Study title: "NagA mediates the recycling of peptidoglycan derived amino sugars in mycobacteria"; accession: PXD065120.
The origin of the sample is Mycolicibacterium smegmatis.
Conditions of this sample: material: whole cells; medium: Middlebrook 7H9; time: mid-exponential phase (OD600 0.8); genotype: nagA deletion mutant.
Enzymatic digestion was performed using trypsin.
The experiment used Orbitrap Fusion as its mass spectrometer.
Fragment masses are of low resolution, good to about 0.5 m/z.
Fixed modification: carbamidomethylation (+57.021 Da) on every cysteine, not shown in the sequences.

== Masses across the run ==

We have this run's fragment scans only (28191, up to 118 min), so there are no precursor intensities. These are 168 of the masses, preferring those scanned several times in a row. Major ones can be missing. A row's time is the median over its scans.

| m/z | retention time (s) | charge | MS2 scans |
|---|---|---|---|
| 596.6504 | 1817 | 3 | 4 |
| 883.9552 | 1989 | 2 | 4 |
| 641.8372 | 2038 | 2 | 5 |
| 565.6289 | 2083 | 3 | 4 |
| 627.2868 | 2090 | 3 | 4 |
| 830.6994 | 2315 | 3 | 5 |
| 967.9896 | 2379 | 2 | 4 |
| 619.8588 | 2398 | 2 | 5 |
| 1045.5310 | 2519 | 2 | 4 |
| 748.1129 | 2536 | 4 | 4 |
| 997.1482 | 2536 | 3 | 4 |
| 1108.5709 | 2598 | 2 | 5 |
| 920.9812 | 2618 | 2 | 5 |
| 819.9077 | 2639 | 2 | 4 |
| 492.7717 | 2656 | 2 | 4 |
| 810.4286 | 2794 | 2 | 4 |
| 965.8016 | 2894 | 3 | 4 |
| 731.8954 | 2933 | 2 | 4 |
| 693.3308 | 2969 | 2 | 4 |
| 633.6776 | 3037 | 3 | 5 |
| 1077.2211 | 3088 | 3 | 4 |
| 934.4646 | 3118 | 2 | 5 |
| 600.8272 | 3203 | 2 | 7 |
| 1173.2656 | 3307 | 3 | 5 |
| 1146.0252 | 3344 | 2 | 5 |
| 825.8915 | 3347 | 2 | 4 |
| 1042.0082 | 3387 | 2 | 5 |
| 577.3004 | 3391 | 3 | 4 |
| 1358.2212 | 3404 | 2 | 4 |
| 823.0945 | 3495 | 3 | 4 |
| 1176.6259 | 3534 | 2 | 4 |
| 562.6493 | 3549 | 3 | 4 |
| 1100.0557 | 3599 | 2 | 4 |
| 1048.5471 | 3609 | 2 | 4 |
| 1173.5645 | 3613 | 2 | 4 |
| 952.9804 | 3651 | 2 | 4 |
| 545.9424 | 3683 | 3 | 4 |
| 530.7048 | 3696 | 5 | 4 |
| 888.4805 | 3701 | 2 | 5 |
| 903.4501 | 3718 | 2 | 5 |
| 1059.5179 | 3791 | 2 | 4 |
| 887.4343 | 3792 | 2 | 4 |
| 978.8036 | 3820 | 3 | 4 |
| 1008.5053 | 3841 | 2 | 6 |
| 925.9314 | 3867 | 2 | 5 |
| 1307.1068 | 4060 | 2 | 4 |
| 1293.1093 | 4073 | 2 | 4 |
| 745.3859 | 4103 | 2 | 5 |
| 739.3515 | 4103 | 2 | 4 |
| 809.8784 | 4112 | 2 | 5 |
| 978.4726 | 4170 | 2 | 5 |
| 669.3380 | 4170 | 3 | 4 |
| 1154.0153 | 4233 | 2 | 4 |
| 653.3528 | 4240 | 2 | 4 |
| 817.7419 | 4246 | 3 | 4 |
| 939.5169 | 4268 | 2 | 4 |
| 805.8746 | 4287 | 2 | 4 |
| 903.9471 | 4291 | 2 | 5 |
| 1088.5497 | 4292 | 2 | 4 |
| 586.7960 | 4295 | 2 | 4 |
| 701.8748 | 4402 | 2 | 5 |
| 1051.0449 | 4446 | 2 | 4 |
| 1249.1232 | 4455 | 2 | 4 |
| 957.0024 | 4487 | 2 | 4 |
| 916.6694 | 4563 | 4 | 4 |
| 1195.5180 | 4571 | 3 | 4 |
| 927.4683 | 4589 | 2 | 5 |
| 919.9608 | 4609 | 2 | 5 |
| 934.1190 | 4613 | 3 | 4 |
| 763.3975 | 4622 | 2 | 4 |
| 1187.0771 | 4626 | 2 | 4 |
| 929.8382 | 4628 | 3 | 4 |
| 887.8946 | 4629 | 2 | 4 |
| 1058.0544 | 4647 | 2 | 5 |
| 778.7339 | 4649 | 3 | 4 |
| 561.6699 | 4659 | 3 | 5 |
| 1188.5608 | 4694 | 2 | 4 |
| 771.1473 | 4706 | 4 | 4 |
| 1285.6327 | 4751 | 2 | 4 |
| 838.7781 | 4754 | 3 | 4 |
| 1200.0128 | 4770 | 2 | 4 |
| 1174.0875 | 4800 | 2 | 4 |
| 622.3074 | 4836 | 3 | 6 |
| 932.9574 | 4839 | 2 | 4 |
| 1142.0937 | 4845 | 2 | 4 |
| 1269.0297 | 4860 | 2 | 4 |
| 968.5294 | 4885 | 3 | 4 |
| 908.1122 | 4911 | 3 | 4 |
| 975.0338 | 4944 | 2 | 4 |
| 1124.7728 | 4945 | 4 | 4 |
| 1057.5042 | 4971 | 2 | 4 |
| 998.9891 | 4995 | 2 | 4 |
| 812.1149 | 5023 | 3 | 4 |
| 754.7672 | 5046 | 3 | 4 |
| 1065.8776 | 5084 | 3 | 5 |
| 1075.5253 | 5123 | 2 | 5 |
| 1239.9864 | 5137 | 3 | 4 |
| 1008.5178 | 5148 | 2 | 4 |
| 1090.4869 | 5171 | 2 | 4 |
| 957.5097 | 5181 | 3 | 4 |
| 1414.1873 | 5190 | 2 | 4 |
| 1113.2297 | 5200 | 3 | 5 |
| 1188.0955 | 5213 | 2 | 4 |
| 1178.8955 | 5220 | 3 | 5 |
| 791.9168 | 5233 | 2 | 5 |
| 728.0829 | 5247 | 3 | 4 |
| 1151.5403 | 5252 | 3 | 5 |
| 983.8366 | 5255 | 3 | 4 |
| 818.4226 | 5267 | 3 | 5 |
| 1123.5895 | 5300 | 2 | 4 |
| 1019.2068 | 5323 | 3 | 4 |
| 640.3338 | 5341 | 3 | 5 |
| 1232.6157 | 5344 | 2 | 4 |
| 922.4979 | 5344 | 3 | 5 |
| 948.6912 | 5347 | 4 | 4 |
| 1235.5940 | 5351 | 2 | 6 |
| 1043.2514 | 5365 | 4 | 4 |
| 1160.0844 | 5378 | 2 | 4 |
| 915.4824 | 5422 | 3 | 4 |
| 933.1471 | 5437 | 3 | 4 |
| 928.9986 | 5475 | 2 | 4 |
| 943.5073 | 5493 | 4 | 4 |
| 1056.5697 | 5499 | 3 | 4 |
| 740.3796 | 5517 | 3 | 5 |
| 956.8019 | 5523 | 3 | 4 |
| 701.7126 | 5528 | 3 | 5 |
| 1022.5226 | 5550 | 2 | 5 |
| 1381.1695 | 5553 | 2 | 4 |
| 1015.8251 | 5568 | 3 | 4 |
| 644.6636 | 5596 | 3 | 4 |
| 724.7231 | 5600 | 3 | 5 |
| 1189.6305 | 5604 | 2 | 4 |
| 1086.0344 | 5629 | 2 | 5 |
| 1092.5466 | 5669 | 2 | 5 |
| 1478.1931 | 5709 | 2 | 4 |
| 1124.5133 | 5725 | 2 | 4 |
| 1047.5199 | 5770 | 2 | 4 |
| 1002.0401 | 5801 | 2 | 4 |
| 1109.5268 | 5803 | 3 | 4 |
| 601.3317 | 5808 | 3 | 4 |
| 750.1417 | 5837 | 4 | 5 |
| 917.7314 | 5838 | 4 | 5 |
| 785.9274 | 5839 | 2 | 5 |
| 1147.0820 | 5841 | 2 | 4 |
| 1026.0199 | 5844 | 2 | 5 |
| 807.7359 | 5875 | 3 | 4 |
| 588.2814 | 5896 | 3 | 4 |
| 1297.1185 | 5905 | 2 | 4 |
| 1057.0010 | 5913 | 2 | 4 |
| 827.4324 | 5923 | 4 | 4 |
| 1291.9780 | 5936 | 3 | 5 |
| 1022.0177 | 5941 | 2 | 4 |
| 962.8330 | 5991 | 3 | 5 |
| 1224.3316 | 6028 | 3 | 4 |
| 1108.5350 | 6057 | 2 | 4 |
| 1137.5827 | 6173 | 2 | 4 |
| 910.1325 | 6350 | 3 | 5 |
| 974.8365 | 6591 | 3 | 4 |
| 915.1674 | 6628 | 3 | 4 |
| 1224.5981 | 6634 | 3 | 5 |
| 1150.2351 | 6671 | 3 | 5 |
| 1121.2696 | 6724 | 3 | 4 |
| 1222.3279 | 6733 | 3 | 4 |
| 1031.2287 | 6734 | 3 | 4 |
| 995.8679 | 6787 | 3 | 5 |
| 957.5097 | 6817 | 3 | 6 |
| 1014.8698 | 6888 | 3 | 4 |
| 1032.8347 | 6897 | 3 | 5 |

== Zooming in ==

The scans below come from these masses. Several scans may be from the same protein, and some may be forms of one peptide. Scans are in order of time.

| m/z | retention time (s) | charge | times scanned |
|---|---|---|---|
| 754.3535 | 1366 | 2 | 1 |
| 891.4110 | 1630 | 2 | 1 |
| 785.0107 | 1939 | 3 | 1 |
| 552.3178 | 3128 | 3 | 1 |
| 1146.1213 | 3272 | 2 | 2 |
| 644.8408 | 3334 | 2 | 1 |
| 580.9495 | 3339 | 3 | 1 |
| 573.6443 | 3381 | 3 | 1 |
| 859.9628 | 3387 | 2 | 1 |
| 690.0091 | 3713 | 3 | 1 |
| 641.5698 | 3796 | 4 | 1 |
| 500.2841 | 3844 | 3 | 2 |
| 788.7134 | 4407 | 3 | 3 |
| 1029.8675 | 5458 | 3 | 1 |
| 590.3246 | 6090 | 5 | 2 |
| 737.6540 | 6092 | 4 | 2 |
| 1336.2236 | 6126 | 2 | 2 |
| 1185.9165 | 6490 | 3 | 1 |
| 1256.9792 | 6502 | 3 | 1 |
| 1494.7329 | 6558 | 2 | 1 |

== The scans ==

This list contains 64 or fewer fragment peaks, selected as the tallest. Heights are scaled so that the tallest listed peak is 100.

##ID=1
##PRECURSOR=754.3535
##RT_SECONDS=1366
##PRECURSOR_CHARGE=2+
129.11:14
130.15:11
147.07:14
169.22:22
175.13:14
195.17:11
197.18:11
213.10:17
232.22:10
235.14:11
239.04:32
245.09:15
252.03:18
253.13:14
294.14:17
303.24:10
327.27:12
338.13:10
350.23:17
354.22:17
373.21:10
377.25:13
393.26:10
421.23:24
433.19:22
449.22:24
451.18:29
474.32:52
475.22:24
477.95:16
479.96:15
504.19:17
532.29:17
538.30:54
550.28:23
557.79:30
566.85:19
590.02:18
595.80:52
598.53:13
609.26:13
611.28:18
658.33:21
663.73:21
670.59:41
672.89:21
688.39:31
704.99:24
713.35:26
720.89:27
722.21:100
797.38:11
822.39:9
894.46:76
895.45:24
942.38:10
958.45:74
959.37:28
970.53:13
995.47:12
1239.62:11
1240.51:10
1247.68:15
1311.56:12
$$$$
Proposed peptide: VPDHTPGEHPM(+15.99)FK
Confidence in the match: 99%
Annotation: 958.45 [y8], 538.30 [y4], 959.37 [y8 iso1], 704.99 [y12²⁺], 421.23 [a4], 449.22 [b4], 550.28 [b5], 169.22 [a2], 658.33 [y5-NH3], 294.14 [y2 or b3-H2O], 532.29 [b5-H2O], 479.96 [y8²⁺], 147.07 [y1], 129.11 [y1-H2O], 970.53 [b9], 1311.56 [y11], 197.18 [b2]

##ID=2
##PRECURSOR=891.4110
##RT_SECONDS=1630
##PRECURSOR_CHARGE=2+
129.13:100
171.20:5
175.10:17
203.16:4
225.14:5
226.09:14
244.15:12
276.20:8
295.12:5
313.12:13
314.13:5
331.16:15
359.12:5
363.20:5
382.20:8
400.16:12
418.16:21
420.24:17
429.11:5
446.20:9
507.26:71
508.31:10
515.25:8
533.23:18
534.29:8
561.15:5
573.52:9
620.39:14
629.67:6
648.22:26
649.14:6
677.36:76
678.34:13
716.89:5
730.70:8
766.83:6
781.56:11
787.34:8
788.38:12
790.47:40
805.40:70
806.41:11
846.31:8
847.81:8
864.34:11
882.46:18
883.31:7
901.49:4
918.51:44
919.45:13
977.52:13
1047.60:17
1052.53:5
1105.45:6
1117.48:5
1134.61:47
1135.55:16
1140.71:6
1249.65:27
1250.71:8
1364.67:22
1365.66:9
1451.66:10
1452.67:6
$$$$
Proposed peptide: SDKSDDSEIQGISGSTR
Confidence in the match: 99%
Annotation: 677.36 [y7], 507.26 [y5], 805.40 [y8], 1134.61 [y11], 918.51 [y9], 790.47 [y15²⁺], 1249.65 [y12], 648.22 [b6], 1364.67 [y13], 418.16 [b4], 533.23 [b5], 882.46 [parent-H2O²⁺], 175.10 [y1 or a2], 420.24 [y4], 1047.60 [y10], 1135.55 [y11 iso1], 331.16 [b3], 620.39 [y6], 313.12 [b3-H2O], 919.45 [y9 iso1], 678.34 [y7 iso1], 977.52 [b9], 788.38 [y8-NH3], 400.16 [b4-H2O], 806.41 [y8 iso1], 781.56 [y15-H2O²⁺], 864.34 [b8], 1451.66 [y14], 508.31 [y5 iso1], 1365.66 [y13 iso1], 1250.71 [y12 iso1], 276.20 [y2], 534.29 [b5 iso1], 787.34 [y8-H2O], 846.31 [b8-H2O], 847.81 [y16²⁺], 515.25 [b5-H2O], 649.14 [b6 iso1], 1105.45 [b10], 1452.67 [y14 iso1], 363.20 [y3], 1117.48 [y11-NH3], 901.49 [y9-NH3], 203.16 [b2]

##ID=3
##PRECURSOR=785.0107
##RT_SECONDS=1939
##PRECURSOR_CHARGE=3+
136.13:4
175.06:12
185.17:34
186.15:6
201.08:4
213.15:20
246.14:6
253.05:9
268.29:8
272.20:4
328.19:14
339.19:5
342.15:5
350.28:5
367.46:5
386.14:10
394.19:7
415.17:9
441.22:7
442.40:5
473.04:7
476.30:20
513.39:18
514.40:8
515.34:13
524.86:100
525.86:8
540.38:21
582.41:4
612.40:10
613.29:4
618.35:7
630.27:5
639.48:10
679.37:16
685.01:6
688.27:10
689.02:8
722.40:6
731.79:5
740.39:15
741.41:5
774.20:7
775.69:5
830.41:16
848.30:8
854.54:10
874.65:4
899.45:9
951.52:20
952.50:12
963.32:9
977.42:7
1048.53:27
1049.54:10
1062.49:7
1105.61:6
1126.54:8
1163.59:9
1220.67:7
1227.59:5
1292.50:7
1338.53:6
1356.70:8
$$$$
Proposed peptide: SGSGDSDDAVSPDDPPNTVVHER
Confidence in the match: 99%
Annotation: 524.86 [y9²⁺], 1048.53 [y9], 540.38 [y4], 951.52 [y8], 476.30 [y8²⁺], 679.37 [y12-H2O²⁺], 740.39 [y6], 952.50 [y8 iso1], 175.06 [y1], 639.48 [y5], 854.54 [y7], 1049.54 [y9 iso1], 688.27 [y12²⁺], 386.14 [b5-H2O], 1163.59 [y10], 774.20 [b9-H2O], 441.22 [y3], 722.40 [y6-H2O], 731.79 [y13²⁺], 582.41 [y10²⁺], 874.65 [y16²⁺]

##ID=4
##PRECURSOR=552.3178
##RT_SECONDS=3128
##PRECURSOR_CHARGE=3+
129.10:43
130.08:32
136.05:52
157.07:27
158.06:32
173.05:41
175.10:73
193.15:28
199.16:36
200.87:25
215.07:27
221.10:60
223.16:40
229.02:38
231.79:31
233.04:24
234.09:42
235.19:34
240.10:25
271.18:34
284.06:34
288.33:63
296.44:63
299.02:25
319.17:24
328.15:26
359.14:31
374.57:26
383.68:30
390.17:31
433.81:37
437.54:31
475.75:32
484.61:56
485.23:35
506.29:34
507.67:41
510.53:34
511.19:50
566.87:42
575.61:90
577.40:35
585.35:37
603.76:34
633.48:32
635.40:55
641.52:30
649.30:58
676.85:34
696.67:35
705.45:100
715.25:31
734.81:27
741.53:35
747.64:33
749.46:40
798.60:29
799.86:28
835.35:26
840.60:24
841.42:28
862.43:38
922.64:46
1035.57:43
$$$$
Proposed peptide: RRPPILSEAEFLAR
Confidence in the match: 99%
Annotation: 705.45 [b12²⁺], 575.61 [b10²⁺], 175.10 [y1], 649.30 [b11²⁺], 635.40 [y5], 511.19 [b9²⁺], 922.64 [y8], 1035.57 [y9], 129.10 [a1], 506.29 [y4], 475.75 [b8²⁺], 359.14 [y3], 157.07 [y1-H2O or b2²⁺], 835.35 [y7]

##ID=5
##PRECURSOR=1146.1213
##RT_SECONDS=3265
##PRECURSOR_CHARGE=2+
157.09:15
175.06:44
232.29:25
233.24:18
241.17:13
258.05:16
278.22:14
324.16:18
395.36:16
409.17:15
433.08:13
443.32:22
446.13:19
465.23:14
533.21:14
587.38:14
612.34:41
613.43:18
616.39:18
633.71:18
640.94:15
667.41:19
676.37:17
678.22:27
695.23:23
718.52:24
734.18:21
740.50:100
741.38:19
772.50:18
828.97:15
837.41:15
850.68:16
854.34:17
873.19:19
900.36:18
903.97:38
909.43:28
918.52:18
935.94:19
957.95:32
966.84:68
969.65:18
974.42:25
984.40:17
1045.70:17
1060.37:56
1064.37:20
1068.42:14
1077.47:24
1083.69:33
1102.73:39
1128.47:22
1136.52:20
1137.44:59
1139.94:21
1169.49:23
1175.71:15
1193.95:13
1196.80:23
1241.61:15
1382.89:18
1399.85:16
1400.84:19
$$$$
Proposed peptide: SNGTPTHTLSVLVEDKPGVLAR
Confidence in the match: 99%
Annotation: 740.50 [y7], 966.84 [y18²⁺ or b19²⁺], 1137.44 [parent-H2O²⁺], 175.06 [y1], 612.34 [y6], 1102.73 [y21²⁺], 1083.69 [y10], 909.43 [b9], 678.22 [b7-NH3], 1077.47 [b11-H2O], 1196.80 [y11], 695.23 [b7], 741.38 [y7 iso1], 613.43 [y6 iso1], 1382.89 [y13], 1045.70 [y20²⁺], 984.40 [y9], 157.09 [y1-H2O], 241.17 [b3-H2O]

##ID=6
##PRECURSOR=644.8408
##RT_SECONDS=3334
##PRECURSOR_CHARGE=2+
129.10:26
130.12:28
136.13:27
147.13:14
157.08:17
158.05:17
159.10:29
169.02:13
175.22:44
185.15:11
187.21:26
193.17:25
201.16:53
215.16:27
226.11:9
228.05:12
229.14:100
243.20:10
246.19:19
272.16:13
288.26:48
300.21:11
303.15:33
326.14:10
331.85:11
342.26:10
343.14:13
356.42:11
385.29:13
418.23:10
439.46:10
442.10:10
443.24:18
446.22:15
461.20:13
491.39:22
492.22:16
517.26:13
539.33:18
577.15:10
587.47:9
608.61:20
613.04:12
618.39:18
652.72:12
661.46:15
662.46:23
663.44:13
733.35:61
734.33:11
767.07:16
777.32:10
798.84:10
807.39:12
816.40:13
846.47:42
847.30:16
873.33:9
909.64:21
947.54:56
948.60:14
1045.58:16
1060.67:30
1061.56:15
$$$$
Proposed peptide: VEITLSENDIR
Confidence in the match: 99%
Annotation: 229.14 [b2], 733.35 [y6], 947.54 [y8], 201.16 [a2], 288.26 [y2], 175.22 [y1], 846.47 [y7], 1060.67 [y9], 443.24 [b4], 847.30 [y7 iso1], 1061.56 [y9 iso1], 948.60 [y8 iso1], 517.26 [y4], 385.29 [y3-H2O], 734.33 [y6 iso1], 342.26 [b3]

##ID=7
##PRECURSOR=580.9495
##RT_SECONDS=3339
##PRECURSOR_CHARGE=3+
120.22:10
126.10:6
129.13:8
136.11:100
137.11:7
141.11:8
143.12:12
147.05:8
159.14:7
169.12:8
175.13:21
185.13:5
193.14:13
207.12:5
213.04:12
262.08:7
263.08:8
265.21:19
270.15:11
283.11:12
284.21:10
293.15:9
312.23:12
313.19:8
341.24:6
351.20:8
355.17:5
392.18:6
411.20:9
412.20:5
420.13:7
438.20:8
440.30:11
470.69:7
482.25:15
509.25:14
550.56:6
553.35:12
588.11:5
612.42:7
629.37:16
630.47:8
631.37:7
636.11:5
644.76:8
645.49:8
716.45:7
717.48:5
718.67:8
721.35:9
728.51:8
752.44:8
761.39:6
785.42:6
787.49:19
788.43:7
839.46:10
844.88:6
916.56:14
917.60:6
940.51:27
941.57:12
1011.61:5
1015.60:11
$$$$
Proposed peptide: YEPAGPDAPDVFAVHR
Confidence in the match: 99%
Annotation: 136.11 [immonium Y], 940.51 [y8], 175.13 [y1], 265.21 [a2], 629.37 [y5], 482.25 [y4], 312.23 [y2], 941.57 [y8 iso1], 120.22 [immonium F], 411.20 [y3], 293.15 [b2], 728.51 [y6], 147.05 [b2²⁺], 470.69 [y8²⁺], 392.18 [b8-H2O²⁺], 1011.61 [y9]

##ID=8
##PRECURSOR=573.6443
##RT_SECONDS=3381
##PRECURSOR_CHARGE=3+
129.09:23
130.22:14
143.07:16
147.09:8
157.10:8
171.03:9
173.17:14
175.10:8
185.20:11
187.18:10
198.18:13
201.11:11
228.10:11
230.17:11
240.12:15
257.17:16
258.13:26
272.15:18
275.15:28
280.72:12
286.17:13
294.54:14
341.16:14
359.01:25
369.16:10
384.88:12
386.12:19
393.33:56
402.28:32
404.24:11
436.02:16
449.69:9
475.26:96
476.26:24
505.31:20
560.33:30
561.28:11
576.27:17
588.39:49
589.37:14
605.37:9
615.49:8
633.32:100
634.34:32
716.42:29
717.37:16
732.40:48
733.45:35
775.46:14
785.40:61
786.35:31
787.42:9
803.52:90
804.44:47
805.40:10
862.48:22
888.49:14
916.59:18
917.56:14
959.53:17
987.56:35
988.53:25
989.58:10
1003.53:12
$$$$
Proposed peptide: RGFNIQSLAVGATEQK
Confidence in the match: 99%
Annotation: 633.32 [y6], 475.26 [b4], 803.52 [y8 or b7], 785.40 [b7-H2O], 588.39 [b5], 732.40 [y7], 987.56 [b9], 634.34 [y6 iso1], 402.28 [y8²⁺ or b7²⁺], 786.35 [b7-H2O iso1], 560.33 [a5], 716.42 [b6], 275.15 [y2], 258.13 [y2-NH3], 988.53 [b9 iso1], 359.01 [b6²⁺], 476.26 [b4 iso1], 129.09 [a1 or y1-H2O], 505.31 [y4], 916.59 [y9 or b8], 576.27 [y5], 257.17 [y2-H2O], 717.37 [b6 iso1], 775.46 [a7], 589.37 [b5 iso1], 1003.53 [y10], 404.24 [y3], 147.09 [y1]

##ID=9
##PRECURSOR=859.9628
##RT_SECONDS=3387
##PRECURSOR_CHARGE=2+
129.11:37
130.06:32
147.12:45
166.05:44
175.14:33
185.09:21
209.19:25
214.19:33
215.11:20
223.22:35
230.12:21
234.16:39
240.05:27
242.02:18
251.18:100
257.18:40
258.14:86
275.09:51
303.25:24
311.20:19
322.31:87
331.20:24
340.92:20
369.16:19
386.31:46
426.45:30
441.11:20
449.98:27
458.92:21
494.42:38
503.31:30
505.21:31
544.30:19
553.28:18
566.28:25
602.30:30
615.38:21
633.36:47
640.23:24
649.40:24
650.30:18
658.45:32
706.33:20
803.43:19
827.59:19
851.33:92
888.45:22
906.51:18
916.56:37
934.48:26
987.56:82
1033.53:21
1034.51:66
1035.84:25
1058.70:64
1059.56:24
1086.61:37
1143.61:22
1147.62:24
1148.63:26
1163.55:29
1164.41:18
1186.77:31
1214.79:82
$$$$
Same neutral mass as scan 8, at another charge and at about the same time. Recurring here: that scan's b9, y1, y2, y4 and y6.
Proposed peptide: RGFNIQSLAVGATEQK
Confidence in the match: 99%
Annotation: 851.33 [parent-H2O²⁺], 987.56 [b9], 1214.79 [b12], 275.09 [y2], 633.36 [y6], 147.12 [y1], 257.18 [y2-H2O], 494.42 [b9²⁺], 1086.61 [b10], 916.56 [y9], 129.11 [a1], 214.19 [b2], 658.45 [b13²⁺], 505.21 [y4], 449.98 [y9-H2O²⁺ or b8-H2O²⁺], 566.28 [y11²⁺], 1143.61 [b11], 458.92 [y9²⁺ or b8²⁺], 615.38 [y6-H2O], 803.43 [b7 or y8]

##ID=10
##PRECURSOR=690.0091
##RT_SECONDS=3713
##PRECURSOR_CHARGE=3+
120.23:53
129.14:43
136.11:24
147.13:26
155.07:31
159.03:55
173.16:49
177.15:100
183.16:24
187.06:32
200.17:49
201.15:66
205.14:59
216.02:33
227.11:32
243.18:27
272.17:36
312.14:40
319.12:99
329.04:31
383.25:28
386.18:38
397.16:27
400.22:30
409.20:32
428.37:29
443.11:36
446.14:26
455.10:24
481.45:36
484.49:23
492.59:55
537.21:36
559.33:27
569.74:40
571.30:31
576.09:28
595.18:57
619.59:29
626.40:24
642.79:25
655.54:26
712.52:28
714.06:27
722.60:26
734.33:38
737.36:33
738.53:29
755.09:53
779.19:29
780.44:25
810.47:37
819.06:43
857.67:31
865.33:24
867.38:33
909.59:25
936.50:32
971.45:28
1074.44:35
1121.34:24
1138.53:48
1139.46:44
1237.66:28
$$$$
Proposed peptide: GFNIQSLAVGATEQKDM(+15.99)SR
Confidence in the match: 99%
Annotation: 177.15 [a2], 319.12 [b3], 205.14 [b2], 120.23 [immonium F], 755.09 [y14²⁺], 1138.53 [y10], 1139.46 [y10 iso1], 819.06 [y15²⁺], 569.74 [y10²⁺], 409.20 [y3], 571.30 [b12-H2O²⁺], 619.59 [y11²⁺], 1237.66 [y11], 780.44 [y6], 909.59 [y7]

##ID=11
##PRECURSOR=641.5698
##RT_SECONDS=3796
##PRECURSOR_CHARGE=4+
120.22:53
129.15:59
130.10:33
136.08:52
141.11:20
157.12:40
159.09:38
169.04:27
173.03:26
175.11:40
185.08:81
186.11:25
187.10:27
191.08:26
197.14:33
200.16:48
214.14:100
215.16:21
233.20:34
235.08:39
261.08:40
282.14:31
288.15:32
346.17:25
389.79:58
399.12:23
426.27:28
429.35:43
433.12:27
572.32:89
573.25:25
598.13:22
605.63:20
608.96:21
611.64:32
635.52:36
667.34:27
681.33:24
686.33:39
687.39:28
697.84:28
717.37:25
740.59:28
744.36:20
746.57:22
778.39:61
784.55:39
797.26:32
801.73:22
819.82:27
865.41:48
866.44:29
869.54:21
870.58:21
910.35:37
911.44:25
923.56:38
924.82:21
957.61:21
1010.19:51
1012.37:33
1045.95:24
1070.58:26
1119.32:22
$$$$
Proposed peptide: VNLFADATEDHQWIHVDPEKAK
Confidence in the match: 99%
Annotation: 214.14 [b2], 572.32 [y5], 129.15 [y1-H2O], 120.22 [immonium F], 1010.19 [y17²⁺], 200.16 [y2-H2O], 923.56 [y8], 159.09 [immonium W], 635.52 [y16³⁺], 573.25 [y5 iso1], 346.17 [y3], 1045.95 [y18²⁺], 746.57 [y19³⁺], 1119.32 [y19²⁺], 801.73 [y13²⁺], 744.36 [y12²⁺]

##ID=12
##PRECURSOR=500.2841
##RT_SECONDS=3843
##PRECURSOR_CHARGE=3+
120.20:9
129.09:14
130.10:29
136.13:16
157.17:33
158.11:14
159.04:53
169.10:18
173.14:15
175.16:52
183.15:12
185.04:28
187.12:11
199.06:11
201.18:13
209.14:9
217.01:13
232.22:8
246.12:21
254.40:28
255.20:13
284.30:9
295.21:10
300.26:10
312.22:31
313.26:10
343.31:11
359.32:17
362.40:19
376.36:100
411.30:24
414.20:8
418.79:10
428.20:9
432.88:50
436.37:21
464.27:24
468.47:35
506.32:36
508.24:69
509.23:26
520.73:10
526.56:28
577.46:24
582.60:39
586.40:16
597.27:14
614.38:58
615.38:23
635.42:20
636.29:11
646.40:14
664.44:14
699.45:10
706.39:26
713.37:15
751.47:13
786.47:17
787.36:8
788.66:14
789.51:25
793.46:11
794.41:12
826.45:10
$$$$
Relative to scan 4, this peptide measures about 156.10 Da lighter. Recurring here: that scan's y1, y3, y4 and y5. Moved by the same mass, divided by the ion's charge: scan 4's b9²⁺ to 432.88 (b8²⁺ here).
Proposed peptide: RPPILSEAEFLAR
Confidence in the match: 99%
Annotation: 175.16 [y1], 432.88 [b8²⁺], 506.32 [y4], 157.17 [y1-H2O], 706.39 [y6], 577.46 [b5], 464.27 [b4], 246.12 [y2], 436.37 [a4], 635.42 [y5], 359.32 [y3], 129.09 [a1], 646.40 [b6-H2O], 664.44 [b6], 793.46 [b7], 120.20 [immonium F]

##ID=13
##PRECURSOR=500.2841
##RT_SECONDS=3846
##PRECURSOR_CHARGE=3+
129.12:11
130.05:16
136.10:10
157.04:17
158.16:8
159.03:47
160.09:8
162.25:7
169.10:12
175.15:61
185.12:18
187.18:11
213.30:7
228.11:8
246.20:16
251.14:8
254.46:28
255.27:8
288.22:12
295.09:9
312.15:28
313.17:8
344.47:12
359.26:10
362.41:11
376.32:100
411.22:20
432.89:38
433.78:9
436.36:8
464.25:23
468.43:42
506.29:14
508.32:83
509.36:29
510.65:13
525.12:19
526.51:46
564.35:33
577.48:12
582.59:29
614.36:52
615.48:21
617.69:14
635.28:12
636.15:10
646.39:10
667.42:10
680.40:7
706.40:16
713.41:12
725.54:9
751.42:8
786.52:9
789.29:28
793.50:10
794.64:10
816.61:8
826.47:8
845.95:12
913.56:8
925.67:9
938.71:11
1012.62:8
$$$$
The same precursor as scan 12 and at about the same time. The peaks in common include that scan's b7, b8²⁺, y1, y2, y3, y4, y5 and y6.
Proposed peptide: RPPILSEAEFLAR
Confidence in the match: 99%
Annotation: 175.15 [y1], 614.36 [y11-H2O²⁺], 432.89 [b8²⁺], 464.25 [b4], 706.40 [y6], 246.20 [y2], 506.29 [y4], 577.48 [b5], 635.28 [y5], 129.12 [a1], 793.50 [b7], 359.26 [y3], 646.39 [b6-H2O], 436.36 [a4]

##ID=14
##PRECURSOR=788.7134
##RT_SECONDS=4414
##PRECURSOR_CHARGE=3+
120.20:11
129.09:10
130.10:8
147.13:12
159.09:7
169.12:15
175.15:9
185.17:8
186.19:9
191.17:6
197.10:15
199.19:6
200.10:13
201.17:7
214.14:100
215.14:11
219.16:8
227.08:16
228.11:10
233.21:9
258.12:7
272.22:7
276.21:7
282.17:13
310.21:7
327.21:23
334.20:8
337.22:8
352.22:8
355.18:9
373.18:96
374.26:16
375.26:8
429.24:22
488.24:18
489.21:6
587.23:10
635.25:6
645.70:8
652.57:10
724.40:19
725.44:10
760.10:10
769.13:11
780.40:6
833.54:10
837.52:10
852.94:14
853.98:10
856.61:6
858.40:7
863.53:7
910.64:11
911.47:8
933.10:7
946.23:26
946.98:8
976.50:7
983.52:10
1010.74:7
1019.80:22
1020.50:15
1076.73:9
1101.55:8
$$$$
Compared with scan 11, this peptide measures about 199.13 Da lighter. Recurring here: scan 11's b2. Shifted by that mass, divided by the ion's charge: that scan's y3 to 147.13 (y1 here), y5 to 373.18 (y3 here), y8 to 724.40 (y6 here), y17²⁺ to 910.64 (y15²⁺ here), y18²⁺ to 946.23 (y16²⁺ here).
Proposed peptide: VNLFADATEDHQWIHVDPEK
Confidence in the match: 99%
Annotation: 214.14 [b2], 373.18 [y3], 946.23 [y16²⁺], 327.21 [b3], 1019.80 [y17²⁺], 724.40 [y6], 488.24 [y4], 374.26 [y3 iso1], 197.10 [b2-NH3], 852.94 [y14²⁺], 147.13 [y1], 120.20 [immonium F], 910.64 [y15²⁺], 129.09 [y1-H2O], 725.44 [y6 iso1], 587.23 [y5], 837.52 [y7], 186.19 [a2], 355.18 [y3-H2O], 159.09 [immonium W], 310.21 [b3-NH3], 258.12 [y2-H2O], 276.21 [y2], 489.21 [y4 iso1]

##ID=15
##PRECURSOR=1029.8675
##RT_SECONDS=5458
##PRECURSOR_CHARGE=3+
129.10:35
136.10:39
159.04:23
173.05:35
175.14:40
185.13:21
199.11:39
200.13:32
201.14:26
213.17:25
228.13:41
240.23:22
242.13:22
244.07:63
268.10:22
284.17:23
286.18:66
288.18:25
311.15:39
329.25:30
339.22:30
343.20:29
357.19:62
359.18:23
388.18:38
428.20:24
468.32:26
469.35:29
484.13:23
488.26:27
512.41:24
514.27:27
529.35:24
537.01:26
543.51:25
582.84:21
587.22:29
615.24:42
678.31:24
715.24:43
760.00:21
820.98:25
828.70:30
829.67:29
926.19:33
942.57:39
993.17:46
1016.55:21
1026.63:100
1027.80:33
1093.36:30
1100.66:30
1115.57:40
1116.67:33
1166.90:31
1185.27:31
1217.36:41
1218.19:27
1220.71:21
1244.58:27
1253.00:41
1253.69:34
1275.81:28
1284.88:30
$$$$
Proposed peptide: LDGAVQATM(+15.99)TVTVEIDGSEKPAAVAESIIR
Confidence in the match: 99%
Annotation: 1026.63 [y10], 286.18 [b3], 357.19 [b4], 993.17 [y19²⁺], 1253.00 [y24²⁺], 1217.36 [y23²⁺], 175.14 [y1], 1115.57 [b22²⁺], 942.57 [y18²⁺], 1027.80 [y10 iso1], 1166.90 [y22²⁺], 828.70 [y16²⁺], 1093.36 [y21²⁺], 339.22 [b4-H2O], 488.26 [y4], 288.18 [y2], 428.20 [a5], 268.10 [b3-H2O]

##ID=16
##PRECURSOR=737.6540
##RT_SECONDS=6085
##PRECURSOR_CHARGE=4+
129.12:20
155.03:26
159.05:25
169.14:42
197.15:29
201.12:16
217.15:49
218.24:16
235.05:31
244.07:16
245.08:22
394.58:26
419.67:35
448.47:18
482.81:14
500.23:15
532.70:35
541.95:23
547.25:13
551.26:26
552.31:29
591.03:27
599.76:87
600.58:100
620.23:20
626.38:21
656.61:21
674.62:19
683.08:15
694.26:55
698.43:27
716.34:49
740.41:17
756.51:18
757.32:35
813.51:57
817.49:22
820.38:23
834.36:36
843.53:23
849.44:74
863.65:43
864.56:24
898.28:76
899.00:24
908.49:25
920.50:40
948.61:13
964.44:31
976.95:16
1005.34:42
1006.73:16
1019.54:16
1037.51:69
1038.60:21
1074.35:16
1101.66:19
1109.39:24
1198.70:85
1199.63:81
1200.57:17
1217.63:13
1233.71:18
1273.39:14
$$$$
Proposed peptide: TGPFGGTIAHGLLTLSLLPHFTHQLYR
Confidence in the match: 99%
Annotation: 599.76 [y9²⁺], 1198.70 [y9], 1199.63 [y9 iso1], 898.28 [y24³⁺], 849.44 [y23³⁺], 716.34 [y5], 863.65 [y14²⁺], 1005.34 [y17²⁺], 920.50 [y15²⁺], 964.44 [y7], 698.43 [y5-H2O], 551.26 [y8²⁺], 159.05 [b2], 1109.39 [y19²⁺ or b12], 817.49 [y6], 656.61 [y10²⁺], 1101.66 [y8], 756.51 [y12²⁺], 976.95 [y16²⁺], 482.81 [y7²⁺], 1273.39 [y23²⁺]

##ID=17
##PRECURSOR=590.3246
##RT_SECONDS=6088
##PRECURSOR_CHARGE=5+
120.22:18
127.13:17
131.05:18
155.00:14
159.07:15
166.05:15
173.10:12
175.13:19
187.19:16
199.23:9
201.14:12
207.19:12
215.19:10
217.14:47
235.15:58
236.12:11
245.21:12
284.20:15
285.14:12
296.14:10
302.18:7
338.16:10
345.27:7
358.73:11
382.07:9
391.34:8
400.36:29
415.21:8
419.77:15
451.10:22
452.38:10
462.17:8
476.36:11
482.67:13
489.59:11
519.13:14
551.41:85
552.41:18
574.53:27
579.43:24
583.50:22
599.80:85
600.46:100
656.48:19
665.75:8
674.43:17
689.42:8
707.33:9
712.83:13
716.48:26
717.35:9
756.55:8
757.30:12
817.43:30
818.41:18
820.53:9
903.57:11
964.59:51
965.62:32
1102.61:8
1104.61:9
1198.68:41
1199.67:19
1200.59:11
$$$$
Same neutral mass as scan 16, in a different charge state and at about the same time. The peaks in common include that scan's b2, y5, y6, y7, y8²⁺, y9, y9²⁺ and y12²⁺.
Proposed peptide: TGPFGGTIAHGLLTLSLLPHFTHQLYR
Confidence in the match: 99%
Annotation: 551.41 [y8²⁺], 599.80 [y9²⁺], 964.59 [y7], 1198.68 [y9], 965.62 [y7 iso1], 817.43 [y6], 716.48 [y5], 579.43 [y4], 1199.67 [y9 iso1], 175.13 [y1], 131.05 [a2], 120.22 [immonium F], 818.41 [y6 iso1], 159.07 [b2], 358.73 [y5²⁺], 338.16 [y2], 717.35 [y5 iso1], 756.55 [y12²⁺]

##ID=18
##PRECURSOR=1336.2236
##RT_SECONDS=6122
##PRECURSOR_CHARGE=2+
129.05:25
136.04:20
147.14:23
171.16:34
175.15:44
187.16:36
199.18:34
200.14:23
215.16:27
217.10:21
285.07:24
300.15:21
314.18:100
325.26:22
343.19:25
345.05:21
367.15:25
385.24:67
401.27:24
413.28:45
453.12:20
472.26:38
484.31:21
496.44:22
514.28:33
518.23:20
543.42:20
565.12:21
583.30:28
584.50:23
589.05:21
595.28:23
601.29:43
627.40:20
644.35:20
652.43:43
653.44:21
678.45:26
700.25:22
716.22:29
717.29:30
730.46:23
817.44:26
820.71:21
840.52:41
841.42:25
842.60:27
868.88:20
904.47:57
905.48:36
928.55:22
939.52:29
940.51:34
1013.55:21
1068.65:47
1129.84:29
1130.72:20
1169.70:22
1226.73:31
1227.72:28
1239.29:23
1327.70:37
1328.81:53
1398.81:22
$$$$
Proposed peptide: VVDVSTESLTIEATGTPEKLEALLR
Confidence in the match: 99%
Annotation: 314.18 [b3], 385.24 [a4], 1068.65 [y9], 413.28 [b4], 175.15 [y1], 601.29 [b6 or y5], 472.26 [y4], 199.18 [b2], 171.16 [a2], 1226.73 [y11], 583.30 [b6-H2O], 1227.72 [y11 iso1], 842.60 [y7], 817.44 [b8], 401.27 [y3], 730.46 [b7], 1398.81 [y13], 1169.70 [y10], 1013.55 [b10-H2O]

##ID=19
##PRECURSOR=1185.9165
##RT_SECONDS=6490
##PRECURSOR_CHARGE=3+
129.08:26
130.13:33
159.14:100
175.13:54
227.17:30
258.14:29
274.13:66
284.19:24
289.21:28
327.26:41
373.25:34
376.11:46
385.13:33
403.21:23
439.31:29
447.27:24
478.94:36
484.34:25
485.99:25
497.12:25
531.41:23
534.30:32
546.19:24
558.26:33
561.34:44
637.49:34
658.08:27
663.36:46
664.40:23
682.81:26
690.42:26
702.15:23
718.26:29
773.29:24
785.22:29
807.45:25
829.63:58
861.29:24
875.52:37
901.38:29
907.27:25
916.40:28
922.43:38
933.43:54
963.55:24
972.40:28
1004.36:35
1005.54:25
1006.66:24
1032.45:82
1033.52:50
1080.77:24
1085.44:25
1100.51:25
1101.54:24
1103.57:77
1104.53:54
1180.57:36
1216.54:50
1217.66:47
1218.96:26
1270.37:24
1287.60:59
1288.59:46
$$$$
Proposed peptide: LLTDDPGRDPVYAEDWVNLVALAVNEENASGGR
Confidence in the match: 99%
Annotation: 159.14 [immonium W], 1032.45 [y10], 1103.57 [y11], 1287.60 [y13], 829.63 [b15²⁺], 175.13 [y1], 933.43 [y9], 1104.53 [y11 iso1], 1033.52 [y10 iso1], 1216.54 [y12], 1217.66 [y12 iso1], 376.11 [y4], 1288.59 [y13 iso1], 561.34 [y6], 922.43 [b16²⁺], 558.26 [b5], 227.17 [b2], 289.21 [y3], 916.40 [y9-NH3], 972.40 [b17²⁺], 690.42 [y7], 807.45 [y16²⁺], 1085.44 [y11-H2O or b19²⁺], 447.27 [y5]

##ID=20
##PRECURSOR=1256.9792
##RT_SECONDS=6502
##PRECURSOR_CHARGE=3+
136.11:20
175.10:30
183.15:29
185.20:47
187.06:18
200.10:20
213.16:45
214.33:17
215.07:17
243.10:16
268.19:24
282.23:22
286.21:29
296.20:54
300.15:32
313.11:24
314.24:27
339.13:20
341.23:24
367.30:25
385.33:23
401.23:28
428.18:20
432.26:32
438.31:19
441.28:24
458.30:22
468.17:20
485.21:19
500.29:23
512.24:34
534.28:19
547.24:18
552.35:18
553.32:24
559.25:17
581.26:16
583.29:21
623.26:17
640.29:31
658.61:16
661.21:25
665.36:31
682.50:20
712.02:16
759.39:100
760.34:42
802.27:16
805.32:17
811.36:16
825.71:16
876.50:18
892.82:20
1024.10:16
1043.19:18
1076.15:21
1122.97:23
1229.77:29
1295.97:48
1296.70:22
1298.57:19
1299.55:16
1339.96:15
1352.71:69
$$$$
Proposed peptide: IVTAPTNGAAGIIPAVLYYALHYTPQGAADPDDASVR
Confidence in the match: 90%
Annotation: 759.39 [y7], 296.20 [b3-H2O], 1295.97 [y24²⁺], 185.20 [a2], 213.16 [b2], 760.34 [y7 iso1], 432.26 [y4], 175.10 [y1], 286.21 [a3], 314.24 [b3], 367.30 [b4-H2O], 385.33 [b4], 583.29 [b6], 136.11 [immonium Y], 1298.57 [y13], 547.24 [y5], 1299.55 [y13 iso1], 1024.10 [y19²⁺], 1339.96 [b26-H2O²⁺]

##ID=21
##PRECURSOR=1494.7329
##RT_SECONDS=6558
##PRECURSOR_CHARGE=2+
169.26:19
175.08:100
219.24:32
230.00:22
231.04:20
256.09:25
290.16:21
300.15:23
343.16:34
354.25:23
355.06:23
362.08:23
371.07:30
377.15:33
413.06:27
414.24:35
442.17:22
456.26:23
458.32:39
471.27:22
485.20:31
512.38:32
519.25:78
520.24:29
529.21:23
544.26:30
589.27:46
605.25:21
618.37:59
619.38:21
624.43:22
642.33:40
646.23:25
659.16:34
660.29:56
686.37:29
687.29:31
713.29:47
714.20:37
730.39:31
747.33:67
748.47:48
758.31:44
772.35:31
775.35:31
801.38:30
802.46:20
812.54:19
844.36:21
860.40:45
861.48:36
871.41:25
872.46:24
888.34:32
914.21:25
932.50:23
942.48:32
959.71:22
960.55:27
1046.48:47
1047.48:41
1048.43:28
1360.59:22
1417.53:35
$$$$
Proposed peptide: VFDNLDALAAAAGTELGPTDWLEVTQDR
Confidence in the match: 90%
Annotation: 175.08 [y1], 519.25 [y4], 747.33 [y6], 618.37 [y5], 1046.48 [y8], 589.27 [b5], 860.40 [y7], 758.31 [b7-NH3], 888.34 [b8], 942.48 [b9-NH3], 219.24 [a2], 687.29 [b6-NH3], 775.35 [b7], 520.24 [y4 iso1], 686.37 [b6-H2O], 871.41 [b8-NH3], 362.08 [b3], 619.38 [y5 iso1], 290.16 [y2]

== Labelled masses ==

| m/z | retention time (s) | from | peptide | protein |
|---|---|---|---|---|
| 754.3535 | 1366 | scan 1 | VPDHTPGEHPM(+15.99)FK | rne |
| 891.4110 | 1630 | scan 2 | SDKSDDSEIQGISGSTR | rne |
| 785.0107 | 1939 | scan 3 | SGSGDSDDAVSPDDPPNTVVHER | rne |
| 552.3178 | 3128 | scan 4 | RRPPILSEAEFLAR | rne |
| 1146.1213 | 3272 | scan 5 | SNGTPTHTLSVLVEDKPGVLAR | ilvH |
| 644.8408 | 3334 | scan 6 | VEITLSENDIR | sdaA |
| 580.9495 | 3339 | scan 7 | YEPAGPDAPDVFAVHR | rne |
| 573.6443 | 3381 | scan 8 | RGFNIQSLAVGATEQK | ilvH |
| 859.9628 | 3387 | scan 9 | RGFNIQSLAVGATEQK | ilvH |
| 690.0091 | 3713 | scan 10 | GFNIQSLAVGATEQKDM(+15.99)SR | ilvH |
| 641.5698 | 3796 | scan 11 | VNLFADATEDHQWIHVDPEKAK | MaoC-like dehydratase (I7G7I0) |
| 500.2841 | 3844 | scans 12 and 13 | RPPILSEAEFLAR | rne |
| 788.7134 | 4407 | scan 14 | VNLFADATEDHQWIHVDPEK | MaoC-like dehydratase (I7G7I0) |
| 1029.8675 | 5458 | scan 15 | LDGAVQATM(+15.99)TVTVEIDGSEKPAAVAESIIR | MaoC-like dehydratase (I7G7I0) |
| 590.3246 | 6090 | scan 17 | TGPFGGTIAHGLLTLSLLPHFTHQLYR | MaoC-like dehydratase (I7G7I0) |
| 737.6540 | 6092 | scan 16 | TGPFGGTIAHGLLTLSLLPHFTHQLYR | MaoC-like dehydratase (I7G7I0) |
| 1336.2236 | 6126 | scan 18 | VVDVSTESLTIEATGTPEKLEALLR | ilvH |
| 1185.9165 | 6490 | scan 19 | LLTDDPGRDPVYAEDWVNLVALAVNEENASGGR | sdaA |
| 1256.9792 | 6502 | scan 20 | IVTAPTNGAAGIIPAVLYYALHYTPQGAADPDDASVR | sdaA |
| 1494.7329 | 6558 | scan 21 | VFDNLDALAAAAGTELGPTDWLEVTQDR | MaoC-like dehydratase (I7G7I0) |

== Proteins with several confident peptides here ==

- Scans 1, 2, 3, 4, 7, 12 and 13: 6 peptides of Ribonuclease E (rne, A0R152). These scans cover residues 301-323, 330-346, 363-376, 646-661 and 854-866 of its 1037 residues.
- Scans 5, 8, 9, 10 and 18: 4 peptides of Acetolactate synthase small subunit (ilvH, A0QUX7). These scans cover residues 2-23, 31-50 and 117-141 of its 170 residues.
- Scans 6, 19 and 20: 3 peptides of L-serine dehydratase (sdaA, I7FM83). These scans cover residues 103-113 and 249-318 of its 462 residues.
- Scans 11, 14, 15, 16, 17 and 21: 5 peptides of MaoC-like dehydratase (MSMEI_2149, I7G7I0). These scans cover residues 3-79 and 118-147 of its 150 residues.